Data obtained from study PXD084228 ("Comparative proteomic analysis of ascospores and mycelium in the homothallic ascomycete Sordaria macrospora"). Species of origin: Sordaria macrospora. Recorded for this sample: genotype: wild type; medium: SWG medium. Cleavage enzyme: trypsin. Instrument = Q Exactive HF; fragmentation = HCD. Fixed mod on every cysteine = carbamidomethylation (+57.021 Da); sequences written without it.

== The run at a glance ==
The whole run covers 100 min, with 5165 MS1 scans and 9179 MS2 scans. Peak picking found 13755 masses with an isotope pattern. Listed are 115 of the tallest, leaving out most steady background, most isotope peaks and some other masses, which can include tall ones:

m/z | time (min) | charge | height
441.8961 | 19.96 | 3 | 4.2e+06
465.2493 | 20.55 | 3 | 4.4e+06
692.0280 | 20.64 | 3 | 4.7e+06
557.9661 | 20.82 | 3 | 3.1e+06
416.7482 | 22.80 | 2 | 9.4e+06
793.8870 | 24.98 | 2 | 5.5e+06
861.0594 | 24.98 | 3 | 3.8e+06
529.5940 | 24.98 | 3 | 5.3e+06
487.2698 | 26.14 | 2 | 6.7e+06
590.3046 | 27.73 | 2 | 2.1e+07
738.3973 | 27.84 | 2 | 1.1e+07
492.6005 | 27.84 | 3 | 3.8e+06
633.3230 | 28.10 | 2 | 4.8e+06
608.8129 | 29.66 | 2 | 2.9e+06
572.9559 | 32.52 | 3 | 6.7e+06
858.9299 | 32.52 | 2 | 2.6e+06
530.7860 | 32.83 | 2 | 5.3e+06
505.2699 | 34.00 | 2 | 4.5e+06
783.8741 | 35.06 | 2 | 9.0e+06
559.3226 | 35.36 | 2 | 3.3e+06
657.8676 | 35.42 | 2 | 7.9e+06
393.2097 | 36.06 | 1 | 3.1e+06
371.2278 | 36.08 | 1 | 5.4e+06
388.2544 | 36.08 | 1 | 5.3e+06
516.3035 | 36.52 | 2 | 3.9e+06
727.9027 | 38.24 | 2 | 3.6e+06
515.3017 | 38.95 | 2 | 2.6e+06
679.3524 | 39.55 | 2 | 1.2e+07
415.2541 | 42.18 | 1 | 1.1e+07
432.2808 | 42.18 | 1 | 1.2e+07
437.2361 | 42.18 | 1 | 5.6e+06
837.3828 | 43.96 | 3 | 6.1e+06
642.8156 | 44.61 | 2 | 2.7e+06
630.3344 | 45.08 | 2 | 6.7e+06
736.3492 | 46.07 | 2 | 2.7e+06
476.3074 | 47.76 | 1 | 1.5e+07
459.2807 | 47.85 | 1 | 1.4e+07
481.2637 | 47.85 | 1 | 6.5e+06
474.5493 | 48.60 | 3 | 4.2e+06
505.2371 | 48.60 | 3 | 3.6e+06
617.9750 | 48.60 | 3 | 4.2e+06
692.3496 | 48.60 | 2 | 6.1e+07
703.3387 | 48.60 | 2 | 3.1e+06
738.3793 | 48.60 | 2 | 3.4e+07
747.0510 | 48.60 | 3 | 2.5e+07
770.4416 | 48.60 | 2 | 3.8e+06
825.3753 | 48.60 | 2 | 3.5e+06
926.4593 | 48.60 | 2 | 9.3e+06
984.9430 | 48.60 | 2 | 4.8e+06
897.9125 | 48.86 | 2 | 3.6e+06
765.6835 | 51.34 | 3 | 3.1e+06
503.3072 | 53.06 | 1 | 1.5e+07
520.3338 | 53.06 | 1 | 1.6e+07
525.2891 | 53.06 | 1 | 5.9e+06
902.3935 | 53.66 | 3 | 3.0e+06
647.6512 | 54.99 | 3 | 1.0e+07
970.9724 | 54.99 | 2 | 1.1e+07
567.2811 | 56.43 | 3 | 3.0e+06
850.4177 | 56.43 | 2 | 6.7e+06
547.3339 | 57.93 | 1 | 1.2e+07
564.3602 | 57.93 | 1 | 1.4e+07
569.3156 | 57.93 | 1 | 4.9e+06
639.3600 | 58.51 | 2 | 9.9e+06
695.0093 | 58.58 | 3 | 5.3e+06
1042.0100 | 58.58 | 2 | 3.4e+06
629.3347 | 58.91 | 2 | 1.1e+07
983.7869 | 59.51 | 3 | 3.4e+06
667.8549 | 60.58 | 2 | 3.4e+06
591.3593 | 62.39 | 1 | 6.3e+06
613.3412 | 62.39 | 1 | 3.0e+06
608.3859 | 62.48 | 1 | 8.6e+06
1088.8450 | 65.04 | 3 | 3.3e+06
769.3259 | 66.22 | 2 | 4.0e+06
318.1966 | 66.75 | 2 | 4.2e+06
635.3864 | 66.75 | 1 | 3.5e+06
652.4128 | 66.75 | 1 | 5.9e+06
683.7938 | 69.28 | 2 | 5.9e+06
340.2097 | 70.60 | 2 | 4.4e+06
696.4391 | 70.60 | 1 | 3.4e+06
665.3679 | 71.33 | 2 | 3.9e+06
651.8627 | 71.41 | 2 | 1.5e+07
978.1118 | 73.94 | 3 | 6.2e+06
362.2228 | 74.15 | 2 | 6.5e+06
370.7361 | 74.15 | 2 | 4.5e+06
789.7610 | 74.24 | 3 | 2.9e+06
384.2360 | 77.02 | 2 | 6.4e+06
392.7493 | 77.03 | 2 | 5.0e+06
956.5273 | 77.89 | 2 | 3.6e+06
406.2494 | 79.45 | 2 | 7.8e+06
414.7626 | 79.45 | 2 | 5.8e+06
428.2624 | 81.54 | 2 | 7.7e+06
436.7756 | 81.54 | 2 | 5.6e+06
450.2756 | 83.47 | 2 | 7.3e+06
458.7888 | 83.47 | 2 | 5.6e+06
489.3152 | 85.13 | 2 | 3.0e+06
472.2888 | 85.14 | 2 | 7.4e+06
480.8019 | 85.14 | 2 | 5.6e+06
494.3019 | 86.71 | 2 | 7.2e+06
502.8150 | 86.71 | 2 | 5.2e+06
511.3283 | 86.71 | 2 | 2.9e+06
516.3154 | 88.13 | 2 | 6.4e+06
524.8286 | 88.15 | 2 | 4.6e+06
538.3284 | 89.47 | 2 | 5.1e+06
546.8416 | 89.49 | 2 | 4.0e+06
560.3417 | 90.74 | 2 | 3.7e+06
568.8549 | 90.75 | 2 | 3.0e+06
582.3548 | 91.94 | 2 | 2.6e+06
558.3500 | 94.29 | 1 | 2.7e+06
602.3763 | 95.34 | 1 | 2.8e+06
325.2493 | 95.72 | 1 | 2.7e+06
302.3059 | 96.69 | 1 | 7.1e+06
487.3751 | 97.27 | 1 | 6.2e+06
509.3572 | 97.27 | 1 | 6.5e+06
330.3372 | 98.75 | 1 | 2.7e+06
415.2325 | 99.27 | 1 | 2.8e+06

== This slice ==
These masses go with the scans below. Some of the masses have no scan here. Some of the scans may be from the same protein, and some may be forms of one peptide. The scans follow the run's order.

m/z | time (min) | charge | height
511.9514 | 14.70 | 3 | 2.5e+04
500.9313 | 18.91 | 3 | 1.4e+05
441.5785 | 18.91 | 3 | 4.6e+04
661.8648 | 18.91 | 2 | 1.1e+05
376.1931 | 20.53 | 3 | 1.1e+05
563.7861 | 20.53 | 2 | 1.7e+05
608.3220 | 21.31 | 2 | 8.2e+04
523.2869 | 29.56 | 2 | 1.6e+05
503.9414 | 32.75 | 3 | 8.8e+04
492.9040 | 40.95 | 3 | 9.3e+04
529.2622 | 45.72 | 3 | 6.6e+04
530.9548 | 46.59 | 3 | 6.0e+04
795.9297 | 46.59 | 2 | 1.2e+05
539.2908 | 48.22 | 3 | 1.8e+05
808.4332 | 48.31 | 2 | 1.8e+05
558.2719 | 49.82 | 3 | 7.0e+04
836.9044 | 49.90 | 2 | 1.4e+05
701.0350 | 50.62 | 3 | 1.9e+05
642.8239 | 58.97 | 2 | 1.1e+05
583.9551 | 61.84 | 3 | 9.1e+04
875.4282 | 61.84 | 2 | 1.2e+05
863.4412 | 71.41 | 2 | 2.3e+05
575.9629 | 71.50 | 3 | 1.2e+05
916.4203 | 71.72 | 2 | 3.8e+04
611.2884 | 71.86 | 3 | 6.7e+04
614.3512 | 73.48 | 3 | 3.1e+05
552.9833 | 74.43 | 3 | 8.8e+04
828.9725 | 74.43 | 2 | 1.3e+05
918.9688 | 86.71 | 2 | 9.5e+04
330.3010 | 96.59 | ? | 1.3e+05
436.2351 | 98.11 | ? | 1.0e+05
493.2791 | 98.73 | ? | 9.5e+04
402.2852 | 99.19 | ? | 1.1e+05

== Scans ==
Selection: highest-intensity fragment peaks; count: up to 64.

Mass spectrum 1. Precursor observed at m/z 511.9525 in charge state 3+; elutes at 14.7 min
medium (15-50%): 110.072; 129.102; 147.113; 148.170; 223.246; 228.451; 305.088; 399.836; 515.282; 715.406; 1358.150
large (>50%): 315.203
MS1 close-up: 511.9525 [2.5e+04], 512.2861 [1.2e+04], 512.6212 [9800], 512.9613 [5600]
Suggested sequence: NTHAKPAVTVAEPAK (highly likely, 90%)
Protein: EDE1 protein (SMACR_08160, A0A8S8ZCT8)
Fragment annotation:
mz,ion
315.20,y3
147.11,y1
129.10,y1-H2O
515.28,y5
110.07,imm. H
715.41,y7

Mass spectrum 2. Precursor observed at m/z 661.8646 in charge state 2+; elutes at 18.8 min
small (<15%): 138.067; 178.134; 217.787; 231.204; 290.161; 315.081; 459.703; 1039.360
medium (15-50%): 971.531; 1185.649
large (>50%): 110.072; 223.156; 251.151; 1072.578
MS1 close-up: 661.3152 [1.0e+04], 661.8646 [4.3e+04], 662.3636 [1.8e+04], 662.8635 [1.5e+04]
Suggested sequence: HLTGPAQLTQTR (highly likely, 90%)
Protein: EDE1 protein (SMACR_08160, A0A8S8ZCT8)
Fragment annotation:
mz,ion
110.07,imm. H
251.15,b2
1072.58,y10
223.16,a2
971.53,y9
1185.65,y11

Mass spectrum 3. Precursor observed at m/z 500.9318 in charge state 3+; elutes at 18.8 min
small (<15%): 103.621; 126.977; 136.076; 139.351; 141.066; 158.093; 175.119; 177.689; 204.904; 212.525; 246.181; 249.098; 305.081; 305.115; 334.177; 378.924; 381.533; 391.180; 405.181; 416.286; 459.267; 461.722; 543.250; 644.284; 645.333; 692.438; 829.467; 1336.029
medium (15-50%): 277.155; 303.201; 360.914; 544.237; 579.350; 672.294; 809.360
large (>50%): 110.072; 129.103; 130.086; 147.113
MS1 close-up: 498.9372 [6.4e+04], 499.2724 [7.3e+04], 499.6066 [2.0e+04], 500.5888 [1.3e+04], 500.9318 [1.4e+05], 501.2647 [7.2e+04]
Suggested sequence: EREEQHLYIGVK (almost certain, 99%)
Protein: ubiquitinyl hydrolase 1 (SMACR_02643, A0A8S9A397)
Fragment annotation:
mz,ion
110.07,imm. H
129.10,y1-H2O
130.09,y1-NH3
147.11,y1
672.29,b5
809.36,b6
579.35,y5
303.20,y3
277.16,int LY
544.24,b4
334.18,int YIG
416.29,y4
543.25,b8(2+)
692.44,y6
405.18,b6(2+)
461.72,b7(2+)
136.08,imm. Y
246.18,y2

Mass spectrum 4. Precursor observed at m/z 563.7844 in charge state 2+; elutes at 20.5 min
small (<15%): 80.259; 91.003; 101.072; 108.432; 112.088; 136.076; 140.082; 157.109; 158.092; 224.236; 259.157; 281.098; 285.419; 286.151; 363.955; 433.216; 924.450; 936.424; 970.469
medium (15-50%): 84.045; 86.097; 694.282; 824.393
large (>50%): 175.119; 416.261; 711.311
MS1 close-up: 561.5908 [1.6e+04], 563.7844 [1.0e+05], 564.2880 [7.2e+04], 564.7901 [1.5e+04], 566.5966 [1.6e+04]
Suggested sequence: RFEYDIQR (almost certain, 99%)
Protein: ubiquitinyl hydrolase 1 (SMACR_02643, A0A8S9A397)
Fragment annotation:
mz,ion
711.31,b5
416.26,y3
175.12,y1
86.10,imm. L/I
694.28,b5-NH3
824.39,b6
84.05,imm. E-H2O
112.09,imm. R-NH3
970.47,y7
286.15,y2-NH3
157.11,y1-H2O
101.07,imm. Q
433.22,b3
136.08,imm. Y
158.09,y1-NH3

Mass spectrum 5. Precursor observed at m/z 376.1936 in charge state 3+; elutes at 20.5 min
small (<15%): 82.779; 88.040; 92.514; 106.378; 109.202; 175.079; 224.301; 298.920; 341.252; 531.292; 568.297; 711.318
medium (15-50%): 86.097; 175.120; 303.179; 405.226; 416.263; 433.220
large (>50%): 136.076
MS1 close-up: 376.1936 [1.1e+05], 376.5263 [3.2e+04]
Same neutral mass as scan 4, at another charge and at about the same time. Shared peaks include scan 4's b3, b5, y1 and y3.
Suggested sequence: RFEYDIQR (almost certain, 99%)
Protein: ubiquitinyl hydrolase 1 (SMACR_02643, A0A8S9A397)
Fragment annotation:
mz,ion
136.08,imm. Y
433.22,b3
416.26,y3
303.18,y2
86.10,imm. L/I
175.12,y1
405.23,a3
711.32,b5
531.29,y4
88.04,imm. D

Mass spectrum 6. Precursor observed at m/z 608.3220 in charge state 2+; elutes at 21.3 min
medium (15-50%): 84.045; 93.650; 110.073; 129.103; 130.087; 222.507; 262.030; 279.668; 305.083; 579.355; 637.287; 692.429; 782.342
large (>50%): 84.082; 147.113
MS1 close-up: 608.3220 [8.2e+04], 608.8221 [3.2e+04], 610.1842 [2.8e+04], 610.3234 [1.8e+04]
Against scan 3, this peptide measures about 285.14 Da lighter. Recurring here: that scan's y1, y5 and y6.
Suggested sequence: EEQHLYIGVK (highly likely, 90%)
Protein: ubiquitinyl hydrolase 1 (SMACR_02643, A0A8S9A397)
Fragment annotation:
mz,ion
84.08,imm. K-NH3
147.11,y1
130.09,y1-NH3
110.07,imm. H
84.05,imm. E-H2O
129.10,y1-H2O
579.36,y5
782.34,b6-H2O
692.43,y6
637.29,b5

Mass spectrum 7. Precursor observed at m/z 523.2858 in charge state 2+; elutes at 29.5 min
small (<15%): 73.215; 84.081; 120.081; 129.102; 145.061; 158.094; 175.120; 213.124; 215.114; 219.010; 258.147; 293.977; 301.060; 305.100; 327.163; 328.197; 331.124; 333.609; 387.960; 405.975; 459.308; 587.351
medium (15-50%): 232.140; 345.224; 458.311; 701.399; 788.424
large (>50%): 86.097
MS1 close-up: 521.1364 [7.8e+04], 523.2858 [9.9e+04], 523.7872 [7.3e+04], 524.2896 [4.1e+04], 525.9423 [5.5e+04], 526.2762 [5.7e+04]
Suggested sequence: SGLSNEILGR (almost certain, 99%)
Protein: EDE1 protein (SMACR_08160, A0A8S8ZCT8)
Fragment annotation:
mz,ion
86.10,imm. L/I
788.42,y7
458.31,y4
701.40,y6
232.14,y2
345.22,y3
587.35,y5
258.15,b3
145.06,b2
175.12,y1
327.16,b4-H2O
328.20,y3-NH3
331.12,int SNE
158.09,y1-NH3
215.11,y2-NH3

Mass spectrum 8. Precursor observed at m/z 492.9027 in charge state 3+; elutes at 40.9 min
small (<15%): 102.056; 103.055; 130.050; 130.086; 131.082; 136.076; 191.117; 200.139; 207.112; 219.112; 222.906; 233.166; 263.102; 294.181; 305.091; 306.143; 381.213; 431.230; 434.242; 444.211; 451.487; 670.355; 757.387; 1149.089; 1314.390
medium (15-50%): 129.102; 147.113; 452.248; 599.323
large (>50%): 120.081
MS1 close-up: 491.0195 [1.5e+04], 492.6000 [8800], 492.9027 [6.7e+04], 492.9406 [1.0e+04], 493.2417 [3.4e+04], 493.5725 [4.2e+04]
Suggested sequence: AKEDFESAFASFK (highly likely, 90%)
Protein: EDE1 protein (SMACR_08160, A0A8S8ZCT8)
Fragment annotation:
mz,ion
120.08,imm. F
129.10,y1-H2O
599.32,y5
147.11,y1
452.25,y4
381.21,y3
130.09,y1-NH3
294.18,y2
191.12,int AF-CO
306.14,int SAF
219.11,int AF
102.06,imm. E
200.14,b2
757.39,y7
263.10,int DF
434.24,y4-H2O
670.36,y6
444.21,b4

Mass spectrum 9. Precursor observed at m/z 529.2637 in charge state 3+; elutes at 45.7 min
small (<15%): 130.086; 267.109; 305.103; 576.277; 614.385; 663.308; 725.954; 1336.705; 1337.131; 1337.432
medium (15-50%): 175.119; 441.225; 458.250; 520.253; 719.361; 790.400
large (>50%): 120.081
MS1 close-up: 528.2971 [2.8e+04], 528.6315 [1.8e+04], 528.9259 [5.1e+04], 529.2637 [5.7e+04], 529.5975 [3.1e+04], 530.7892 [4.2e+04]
Suggested sequence: EHGPVFQAGGFPWR as its M+1 isotope (highly likely, 90%)
Protein: ubiquitinyl hydrolase 1 (SMACR_02643, A0A8S9A397)
Fragment annotation:
mz,ion
120.08,imm. F
719.36,y6
458.25,y3
790.40,y7
175.12,y1
520.25,b5
441.23,y3-NH3
267.11,b2

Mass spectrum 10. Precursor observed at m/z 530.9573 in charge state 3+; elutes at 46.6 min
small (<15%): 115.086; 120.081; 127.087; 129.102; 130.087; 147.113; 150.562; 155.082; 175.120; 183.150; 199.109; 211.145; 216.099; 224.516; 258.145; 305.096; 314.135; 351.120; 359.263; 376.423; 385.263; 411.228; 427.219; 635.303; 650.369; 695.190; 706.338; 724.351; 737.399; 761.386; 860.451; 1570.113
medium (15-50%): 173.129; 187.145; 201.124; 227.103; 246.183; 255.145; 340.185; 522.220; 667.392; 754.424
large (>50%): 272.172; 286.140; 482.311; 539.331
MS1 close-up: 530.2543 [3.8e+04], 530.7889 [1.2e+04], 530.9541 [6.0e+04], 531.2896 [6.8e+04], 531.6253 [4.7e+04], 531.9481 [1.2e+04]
Suggested sequence: EPSPELALSQGPIPR (almost certain, 99%)
Protein: EDE1 protein (SMACR_08160, A0A8S8ZCT8)
Fragment annotation:
mz,ion
539.33,y5
286.14,a3
482.31,y4
272.17,y2
173.13,int LS-CO
754.42,y7
255.15,y2-NH3
227.10,b2
522.22,b5-H2O
667.39,y6
201.12,int LS
175.12,y1
650.37,y6-NH3
183.15,int PI-CO
314.14,b3
724.35,b7
635.30,b6-H2O
706.34,b7-H2O
427.22,int SPEL
737.40,y7-NH3
199.11,a2
155.08,int GP
127.09,int GP-CO
216.10,int SQ
211.15,int PI
385.26,y3
411.23,int PELA

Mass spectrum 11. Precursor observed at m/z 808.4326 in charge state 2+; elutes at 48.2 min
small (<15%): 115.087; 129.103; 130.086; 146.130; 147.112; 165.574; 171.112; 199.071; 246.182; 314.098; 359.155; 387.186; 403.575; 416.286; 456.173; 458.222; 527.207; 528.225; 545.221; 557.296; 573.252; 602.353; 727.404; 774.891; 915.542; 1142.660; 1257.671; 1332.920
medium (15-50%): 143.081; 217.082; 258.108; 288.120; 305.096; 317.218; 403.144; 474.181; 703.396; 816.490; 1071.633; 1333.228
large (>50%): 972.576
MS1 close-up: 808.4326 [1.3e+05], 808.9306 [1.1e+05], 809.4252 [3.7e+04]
Suggested sequence: AADTDAVGVITGEVAVK (almost certain, 99%)
Protein: EDE1 protein (SMACR_08160, A0A8S8ZCT8)
Fragment annotation:
mz,ion
972.58,y10
816.49,y8
288.12,int ADT
1071.63,y11
703.40,y7
317.22,y3
217.08,int DT
474.18,b5
258.11,b3
403.14,int ADTD
143.08,b2
1142.66,y12
602.35,y6
527.21,b6-H2O
387.19,int TDAV
416.29,y4
171.11,int AV
915.54,y9
456.17,b5-H2O
129.10,y1-H2O
545.22,b6
199.07,int DT-H2O
359.16,b4
115.09,a2
147.11,y1
246.18,y2
130.09,y1-NH3

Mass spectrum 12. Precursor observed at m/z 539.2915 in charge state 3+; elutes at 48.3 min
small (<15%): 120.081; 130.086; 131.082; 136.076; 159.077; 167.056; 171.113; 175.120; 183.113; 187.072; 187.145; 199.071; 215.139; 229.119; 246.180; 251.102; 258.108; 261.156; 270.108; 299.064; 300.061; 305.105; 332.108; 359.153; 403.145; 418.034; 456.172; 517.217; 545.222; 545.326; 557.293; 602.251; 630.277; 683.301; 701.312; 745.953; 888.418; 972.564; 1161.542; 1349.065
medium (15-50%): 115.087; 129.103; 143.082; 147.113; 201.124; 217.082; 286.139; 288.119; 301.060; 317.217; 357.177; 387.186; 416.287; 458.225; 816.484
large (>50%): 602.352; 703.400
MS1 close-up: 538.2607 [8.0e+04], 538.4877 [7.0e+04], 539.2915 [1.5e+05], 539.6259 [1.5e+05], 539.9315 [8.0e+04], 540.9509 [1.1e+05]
Same neutral mass as scan 11, in a different charge state and at about the same time. Recurring here: that scan's y1, y2, y3, y4, y6, y7, y8 and y10.
Suggested sequence: AADTDAVGVITGEVAVK (almost certain, 99%)
Protein: EDE1 protein (SMACR_08160, A0A8S8ZCT8)
Fragment annotation:
mz,ion
703.40,y7
602.35,y6
129.10,y1-H2O
288.12,int ADT
816.48,y8
143.08,b2
147.11,y1
217.08,int DT
317.22,y3
416.29,y4
201.12,int EV-CO
286.14,int DAV
115.09,a2
387.19,int TDAV
357.18,int GEVA
159.08,int TG
701.31,b8
403.15,int ADTD
130.09,y1-NH3
246.18,y2
258.11,b3
545.22,b6
972.56,y10
187.07,int AD
229.12,int EV
332.11,int DTD
215.14,int IT
131.08,int TG-CO
171.11,int AV
683.30,b8-H2O
187.15,int IT-CO
199.07,int DT-H2O
545.33,y5
359.15,b4
456.17,b5-H2O
270.11,int ADT-H2O

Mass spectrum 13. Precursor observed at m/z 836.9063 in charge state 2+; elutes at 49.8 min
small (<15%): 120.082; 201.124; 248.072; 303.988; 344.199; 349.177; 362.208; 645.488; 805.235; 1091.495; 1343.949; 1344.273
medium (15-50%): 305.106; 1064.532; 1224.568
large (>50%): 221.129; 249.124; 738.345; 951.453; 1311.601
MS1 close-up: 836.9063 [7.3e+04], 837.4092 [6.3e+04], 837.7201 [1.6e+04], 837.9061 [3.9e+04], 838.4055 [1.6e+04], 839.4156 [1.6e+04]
Suggested sequence: TFISCINVPYESSR (almost certain, 99%)
Protein: ubiquitinyl hydrolase 1 (SMACR_02643, A0A8S9A397)
Fragment annotation:
mz,ion
738.35,y6
221.13,a2
249.12,b2
1311.60,y11
951.45,y8
1064.53,y9
1224.57,y10
120.08,imm. F
201.12,int IS
362.21,b3
344.20,b3-H2O
248.07,int SC

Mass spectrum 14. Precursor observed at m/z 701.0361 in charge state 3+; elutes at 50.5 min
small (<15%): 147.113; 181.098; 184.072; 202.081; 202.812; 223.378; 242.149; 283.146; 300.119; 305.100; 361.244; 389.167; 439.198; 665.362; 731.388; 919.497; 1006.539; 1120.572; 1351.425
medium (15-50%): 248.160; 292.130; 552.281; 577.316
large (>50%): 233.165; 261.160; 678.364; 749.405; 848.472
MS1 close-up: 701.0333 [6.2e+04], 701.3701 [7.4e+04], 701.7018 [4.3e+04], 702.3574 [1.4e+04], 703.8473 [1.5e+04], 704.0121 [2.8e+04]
Suggested sequence: LFYQLQTSNSAVATSELTK (almost certain, 99%)
Protein: ubiquitinyl hydrolase 1 (SMACR_02643, A0A8S9A397)
Fragment annotation:
mz,ion
749.41,y7
233.17,a2
678.36,y6
848.47,y8
261.16,b2
292.13,int YQ
552.28,b4
248.16,y2
577.32,y5
361.24,y3
242.15,int QL
439.20,int FYQ
919.50,y9
731.39,y7-H2O
147.11,y1
1006.54,y10
665.36,b5
184.07,int SN-H2O
1120.57,y11
389.17,int ATSE
202.08,int SN

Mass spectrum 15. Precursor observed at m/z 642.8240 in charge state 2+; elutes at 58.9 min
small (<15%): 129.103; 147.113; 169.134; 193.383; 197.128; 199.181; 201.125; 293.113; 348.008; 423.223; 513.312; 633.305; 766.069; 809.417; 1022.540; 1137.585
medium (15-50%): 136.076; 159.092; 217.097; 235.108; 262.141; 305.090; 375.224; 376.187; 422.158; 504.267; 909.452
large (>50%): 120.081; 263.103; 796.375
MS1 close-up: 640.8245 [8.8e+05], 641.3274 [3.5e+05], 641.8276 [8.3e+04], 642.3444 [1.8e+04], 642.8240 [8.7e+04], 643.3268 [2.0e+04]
Suggested sequence: FDLLYEELDK (almost certain, 99%)
Protein: EDE1 protein (SMACR_08160, A0A8S8ZCT8)
Fragment annotation:
mz,ion
120.08,imm. F
263.10,b2
796.38,y6
262.14,y2
235.11,a2
909.45,y7
375.22,y3
376.19,b3
422.16,int YEE
504.27,y4
136.08,imm. Y
293.11,int YE
633.31,y5
129.10,y1-H2O
1022.54,y8
147.11,y1

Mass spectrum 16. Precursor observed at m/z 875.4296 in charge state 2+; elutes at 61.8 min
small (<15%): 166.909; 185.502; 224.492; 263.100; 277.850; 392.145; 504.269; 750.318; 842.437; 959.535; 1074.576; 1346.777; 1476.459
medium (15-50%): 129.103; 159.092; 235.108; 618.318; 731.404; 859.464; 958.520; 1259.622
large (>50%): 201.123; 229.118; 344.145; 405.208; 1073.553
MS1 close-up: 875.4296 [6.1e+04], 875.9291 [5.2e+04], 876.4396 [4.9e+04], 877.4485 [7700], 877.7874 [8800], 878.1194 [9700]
Suggested sequence: VEDFWDVQLNVSGNK (almost certain, 99%)
Protein: ubiquitinyl hydrolase 1 (SMACR_02643, A0A8S9A397)
Fragment annotation:
mz,ion
344.15,b3
405.21,y4
229.12,b2
1073.55,y10
201.12,a2
1259.62,y11
159.09,imm. W
618.32,y6
731.40,y7
958.52,y9
235.11,int DF-CO
129.10,y1-H2O
859.46,y8
263.10,int DF
392.15,int EDF
504.27,y5
842.44,y8-NH3

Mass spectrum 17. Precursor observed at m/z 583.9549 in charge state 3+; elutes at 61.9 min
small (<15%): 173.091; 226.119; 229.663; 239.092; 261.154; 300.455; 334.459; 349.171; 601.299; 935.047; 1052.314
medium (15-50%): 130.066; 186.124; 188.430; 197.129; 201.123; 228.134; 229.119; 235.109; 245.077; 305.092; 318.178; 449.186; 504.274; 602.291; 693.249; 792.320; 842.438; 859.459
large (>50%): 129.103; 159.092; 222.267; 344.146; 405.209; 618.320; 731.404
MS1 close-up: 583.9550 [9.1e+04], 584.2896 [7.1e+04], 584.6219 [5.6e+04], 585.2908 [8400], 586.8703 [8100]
The same neutral mass as scan 16, in a different charge state and at about the same time. Shared peaks include that scan's b2, b3, y4, y5, y6, y7 and y8.
Suggested sequence: VEDFWDVQLNVSGNK (almost certain, 99%)
Protein: ubiquitinyl hydrolase 1 (SMACR_02643, A0A8S9A397)
Fragment annotation:
mz,ion
159.09,imm. W
405.21,y4
344.15,b3
618.32,y6
731.40,y7
129.10,y1-H2O
229.12,b2
792.32,b6
201.12,a2
318.18,y3
228.13,int VQ
504.27,y5
842.44,y8-NH3
859.46,y8
245.08,int ED
601.30,y6-NH3
261.15,y2

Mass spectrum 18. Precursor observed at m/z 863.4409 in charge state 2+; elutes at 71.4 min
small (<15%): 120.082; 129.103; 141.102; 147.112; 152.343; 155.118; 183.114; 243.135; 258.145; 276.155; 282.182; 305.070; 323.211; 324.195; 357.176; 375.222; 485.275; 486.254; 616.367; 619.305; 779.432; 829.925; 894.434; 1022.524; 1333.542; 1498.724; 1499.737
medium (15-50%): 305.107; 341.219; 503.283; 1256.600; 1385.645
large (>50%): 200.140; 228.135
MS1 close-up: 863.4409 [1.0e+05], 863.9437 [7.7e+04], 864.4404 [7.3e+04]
Suggested sequence: NLLESFQDYIQVEK (almost certain, 99%)
Protein: ubiquitinyl hydrolase 1 (SMACR_02643, A0A8S9A397)
Fragment annotation:
mz,ion
200.14,a2
228.14,b2
341.22,b3
1385.65,y11
503.28,y4
1256.60,y10
276.16,y2
616.37,y5
243.14,int LE
1022.52,y8
1499.74,y12+i
375.22,y3
357.18,int QVE
1498.72,y12
147.11,y1
120.08,imm. F
258.15,y2-H2O
486.25,y4-NH3
779.43,y6
323.21,b3-H2O
324.20,b3-NH3
485.28,y4-H2O
129.10,y1-H2O

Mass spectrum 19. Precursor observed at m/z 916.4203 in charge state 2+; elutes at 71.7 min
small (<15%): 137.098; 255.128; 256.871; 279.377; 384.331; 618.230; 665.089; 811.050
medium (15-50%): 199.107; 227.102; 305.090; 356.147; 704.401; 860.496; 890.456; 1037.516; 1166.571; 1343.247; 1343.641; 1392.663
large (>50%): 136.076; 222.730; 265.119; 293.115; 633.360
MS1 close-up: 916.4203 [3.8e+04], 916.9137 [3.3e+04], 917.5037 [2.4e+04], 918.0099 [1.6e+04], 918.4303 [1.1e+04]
Suggested sequence: YEFPEEFDAAPFLEK (highly likely, 90%)
Protein: ubiquitinyl hydrolase 1 (SMACR_02643, A0A8S9A397)
Fragment annotation:
mz,ion
293.12,b2
265.12,a2
136.08,imm. Y
633.36,y5
227.10,int PE
1392.66,y12
704.40,y6
890.46,y8
356.15,int PEE
1166.57,y10
1037.52,y9
199.11,int PE-CO

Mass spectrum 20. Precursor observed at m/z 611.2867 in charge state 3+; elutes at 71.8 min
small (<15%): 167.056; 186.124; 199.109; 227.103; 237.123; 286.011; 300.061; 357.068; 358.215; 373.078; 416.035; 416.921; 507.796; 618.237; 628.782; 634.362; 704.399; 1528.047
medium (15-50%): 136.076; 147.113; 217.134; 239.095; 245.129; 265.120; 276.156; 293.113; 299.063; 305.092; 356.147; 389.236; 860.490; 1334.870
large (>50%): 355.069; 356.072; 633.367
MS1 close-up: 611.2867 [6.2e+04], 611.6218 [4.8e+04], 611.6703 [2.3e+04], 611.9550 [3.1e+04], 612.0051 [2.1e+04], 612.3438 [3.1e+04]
The same neutral mass as scan 19, in a different charge state and at about the same time. Recurring here: that scan's b2, y5 and y6.
Suggested sequence: YEFPEEFDAAPFLEK (highly likely, 90%)
Protein: ubiquitinyl hydrolase 1 (SMACR_02643, A0A8S9A397)
Fragment annotation:
mz,ion
633.37,y5
356.15,int PEE
136.08,imm. Y
265.12,a2
293.11,b2
389.24,y3
276.16,y2
147.11,y1
358.22,int PFL
618.24,int PEEFD
704.40,y6

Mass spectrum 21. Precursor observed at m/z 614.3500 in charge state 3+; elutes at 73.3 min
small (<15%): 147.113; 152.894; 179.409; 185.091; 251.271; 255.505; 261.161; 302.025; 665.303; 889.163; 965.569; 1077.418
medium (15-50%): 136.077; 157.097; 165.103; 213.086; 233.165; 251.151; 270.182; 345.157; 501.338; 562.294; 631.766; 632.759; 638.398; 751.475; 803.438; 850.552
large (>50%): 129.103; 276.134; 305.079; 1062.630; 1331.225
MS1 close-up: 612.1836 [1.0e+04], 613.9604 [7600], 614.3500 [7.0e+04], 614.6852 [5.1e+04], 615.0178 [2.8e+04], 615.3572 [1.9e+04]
Suggested sequence: GVIFQSFPDVLHLQLK (almost certain, 99%)
Protein: ubiquitinyl hydrolase 1 (SMACR_02643, A0A8S9A397)
Fragment annotation:
mz,ion
1062.63,y9
129.10,a2
270.18,b3
157.10,b2
638.40,y5
850.55,y7
501.34,y4
751.48,y6
562.29,int PDVLH
147.11,y1
965.57,y8

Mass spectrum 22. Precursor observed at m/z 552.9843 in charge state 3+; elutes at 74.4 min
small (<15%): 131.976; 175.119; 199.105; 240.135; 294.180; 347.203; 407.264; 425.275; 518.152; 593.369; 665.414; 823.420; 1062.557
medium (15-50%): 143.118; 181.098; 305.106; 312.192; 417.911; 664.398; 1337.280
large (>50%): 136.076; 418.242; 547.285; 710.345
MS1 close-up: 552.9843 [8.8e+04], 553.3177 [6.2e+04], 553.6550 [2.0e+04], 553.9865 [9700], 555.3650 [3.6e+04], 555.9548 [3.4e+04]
Suggested sequence: GLPTILPAALYEAATR (highly likely, 90%)
Protein: EDE1 protein (SMACR_08160, A0A8S8ZCT8)
Fragment annotation:
mz,ion
136.08,imm. Y
710.35,y6
547.29,y5
418.24,y4
312.19,int LPT
143.12,a2
175.12,y1
1062.56,y10
593.37,int PTILPA
240.14,int PAA
294.18,int LPT-H2O
347.20,y3
425.28,int LPTI
823.42,y7

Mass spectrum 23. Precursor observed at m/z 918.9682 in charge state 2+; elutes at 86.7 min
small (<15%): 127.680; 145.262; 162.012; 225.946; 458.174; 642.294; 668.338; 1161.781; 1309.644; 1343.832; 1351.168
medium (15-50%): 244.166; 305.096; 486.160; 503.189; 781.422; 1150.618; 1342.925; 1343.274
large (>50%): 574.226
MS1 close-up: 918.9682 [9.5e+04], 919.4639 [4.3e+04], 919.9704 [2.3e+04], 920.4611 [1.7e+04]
Suggested sequence: [-17.0265]-QYNNAIQQLLYNFPK (highly likely, 90%)
Protein: Ubiquitin-activating enzyme E1 1 (SMACR_01774, A0A8S9A3E3)
Fragment annotation:
mz,ion
574.23,b5
244.17,y2
1150.62,y9
503.19,b4
486.16,b4-NH3
781.42,y6
668.34,y5

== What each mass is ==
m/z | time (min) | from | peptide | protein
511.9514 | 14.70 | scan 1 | NTHAKPAVTVAEPAK | EDE1 protein (A0A8S8ZCT8)
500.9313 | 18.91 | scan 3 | EREEQHLYIGVK | ubiquitinyl hydrolase 1 (A0A8S9A397)
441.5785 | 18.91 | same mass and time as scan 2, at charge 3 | HLTGPAQLTQTR | EDE1 protein (A0A8S8ZCT8)
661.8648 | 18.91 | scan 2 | HLTGPAQLTQTR | EDE1 protein (A0A8S8ZCT8)
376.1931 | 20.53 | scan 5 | RFEYDIQR | ubiquitinyl hydrolase 1 (A0A8S9A397)
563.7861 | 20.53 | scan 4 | RFEYDIQR | ubiquitinyl hydrolase 1 (A0A8S9A397)
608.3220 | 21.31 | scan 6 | EEQHLYIGVK | ubiquitinyl hydrolase 1 (A0A8S9A397)
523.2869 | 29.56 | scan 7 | SGLSNEILGR | EDE1 protein (A0A8S8ZCT8)
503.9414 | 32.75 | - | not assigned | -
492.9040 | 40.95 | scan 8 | AKEDFESAFASFK | EDE1 protein (A0A8S8ZCT8)
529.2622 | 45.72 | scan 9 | EHGPVFQAGGFPWR as its M+1 isotope | ubiquitinyl hydrolase 1 (A0A8S9A397)
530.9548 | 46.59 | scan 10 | EPSPELALSQGPIPR | EDE1 protein (A0A8S8ZCT8)
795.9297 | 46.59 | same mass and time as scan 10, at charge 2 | EPSPELALSQGPIPR | EDE1 protein (A0A8S8ZCT8)
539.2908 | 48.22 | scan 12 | AADTDAVGVITGEVAVK | EDE1 protein (A0A8S8ZCT8)
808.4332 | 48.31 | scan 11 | AADTDAVGVITGEVAVK | EDE1 protein (A0A8S8ZCT8)
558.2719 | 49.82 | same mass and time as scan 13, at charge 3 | TFISCINVPYESSR | ubiquitinyl hydrolase 1 (A0A8S9A397)
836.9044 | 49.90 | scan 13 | TFISCINVPYESSR | ubiquitinyl hydrolase 1 (A0A8S9A397)
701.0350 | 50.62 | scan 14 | LFYQLQTSNSAVATSELTK | ubiquitinyl hydrolase 1 (A0A8S9A397)
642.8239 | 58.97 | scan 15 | FDLLYEELDK | EDE1 protein (A0A8S8ZCT8)
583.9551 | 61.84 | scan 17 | VEDFWDVQLNVSGNK | ubiquitinyl hydrolase 1 (A0A8S9A397)
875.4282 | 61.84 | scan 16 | VEDFWDVQLNVSGNK | ubiquitinyl hydrolase 1 (A0A8S9A397)
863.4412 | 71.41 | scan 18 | NLLESFQDYIQVEK | ubiquitinyl hydrolase 1 (A0A8S9A397)
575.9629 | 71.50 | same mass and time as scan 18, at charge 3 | NLLESFQDYIQVEK | ubiquitinyl hydrolase 1 (A0A8S9A397)
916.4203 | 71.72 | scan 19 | YEFPEEFDAAPFLEK | ubiquitinyl hydrolase 1 (A0A8S9A397)
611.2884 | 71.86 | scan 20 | YEFPEEFDAAPFLEK | ubiquitinyl hydrolase 1 (A0A8S9A397)
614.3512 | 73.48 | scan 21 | GVIFQSFPDVLHLQLK | ubiquitinyl hydrolase 1 (A0A8S9A397)
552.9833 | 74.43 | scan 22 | GLPTILPAALYEAATR | EDE1 protein (A0A8S8ZCT8)
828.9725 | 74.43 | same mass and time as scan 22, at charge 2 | GLPTILPAALYEAATR | EDE1 protein (A0A8S8ZCT8)
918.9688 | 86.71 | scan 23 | [-17.0265]-QYNNAIQQLLYNFPK | Ubiquitin-activating enzyme E1 1 (A0A8S9A3E3)
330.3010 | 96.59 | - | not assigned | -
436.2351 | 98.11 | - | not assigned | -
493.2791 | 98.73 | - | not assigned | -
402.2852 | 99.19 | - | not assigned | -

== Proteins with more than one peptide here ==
- Scans 1, 2, 7, 8, 10, 11, 12, 15 and 22: 8 peptides of EDE1 protein (SMACR_08160, A0A8S8ZCT8). These scans cover residues 29-45, 92-106, 183-192, 227-242, 269-280, 308-317 and 920-947 of its 1332 residues.
- Scans 3, 4, 5, 6, 9, 13, 14, 16, 17, 18, 19, 20 and 21: 10 peptides of ubiquitinyl hydrolase 1 (SMACR_02643, A0A8S9A397). These scans cover residues 90-103, 278-296, 345-387, 408-431, 441-455 and 586-597 of its 1162 residues.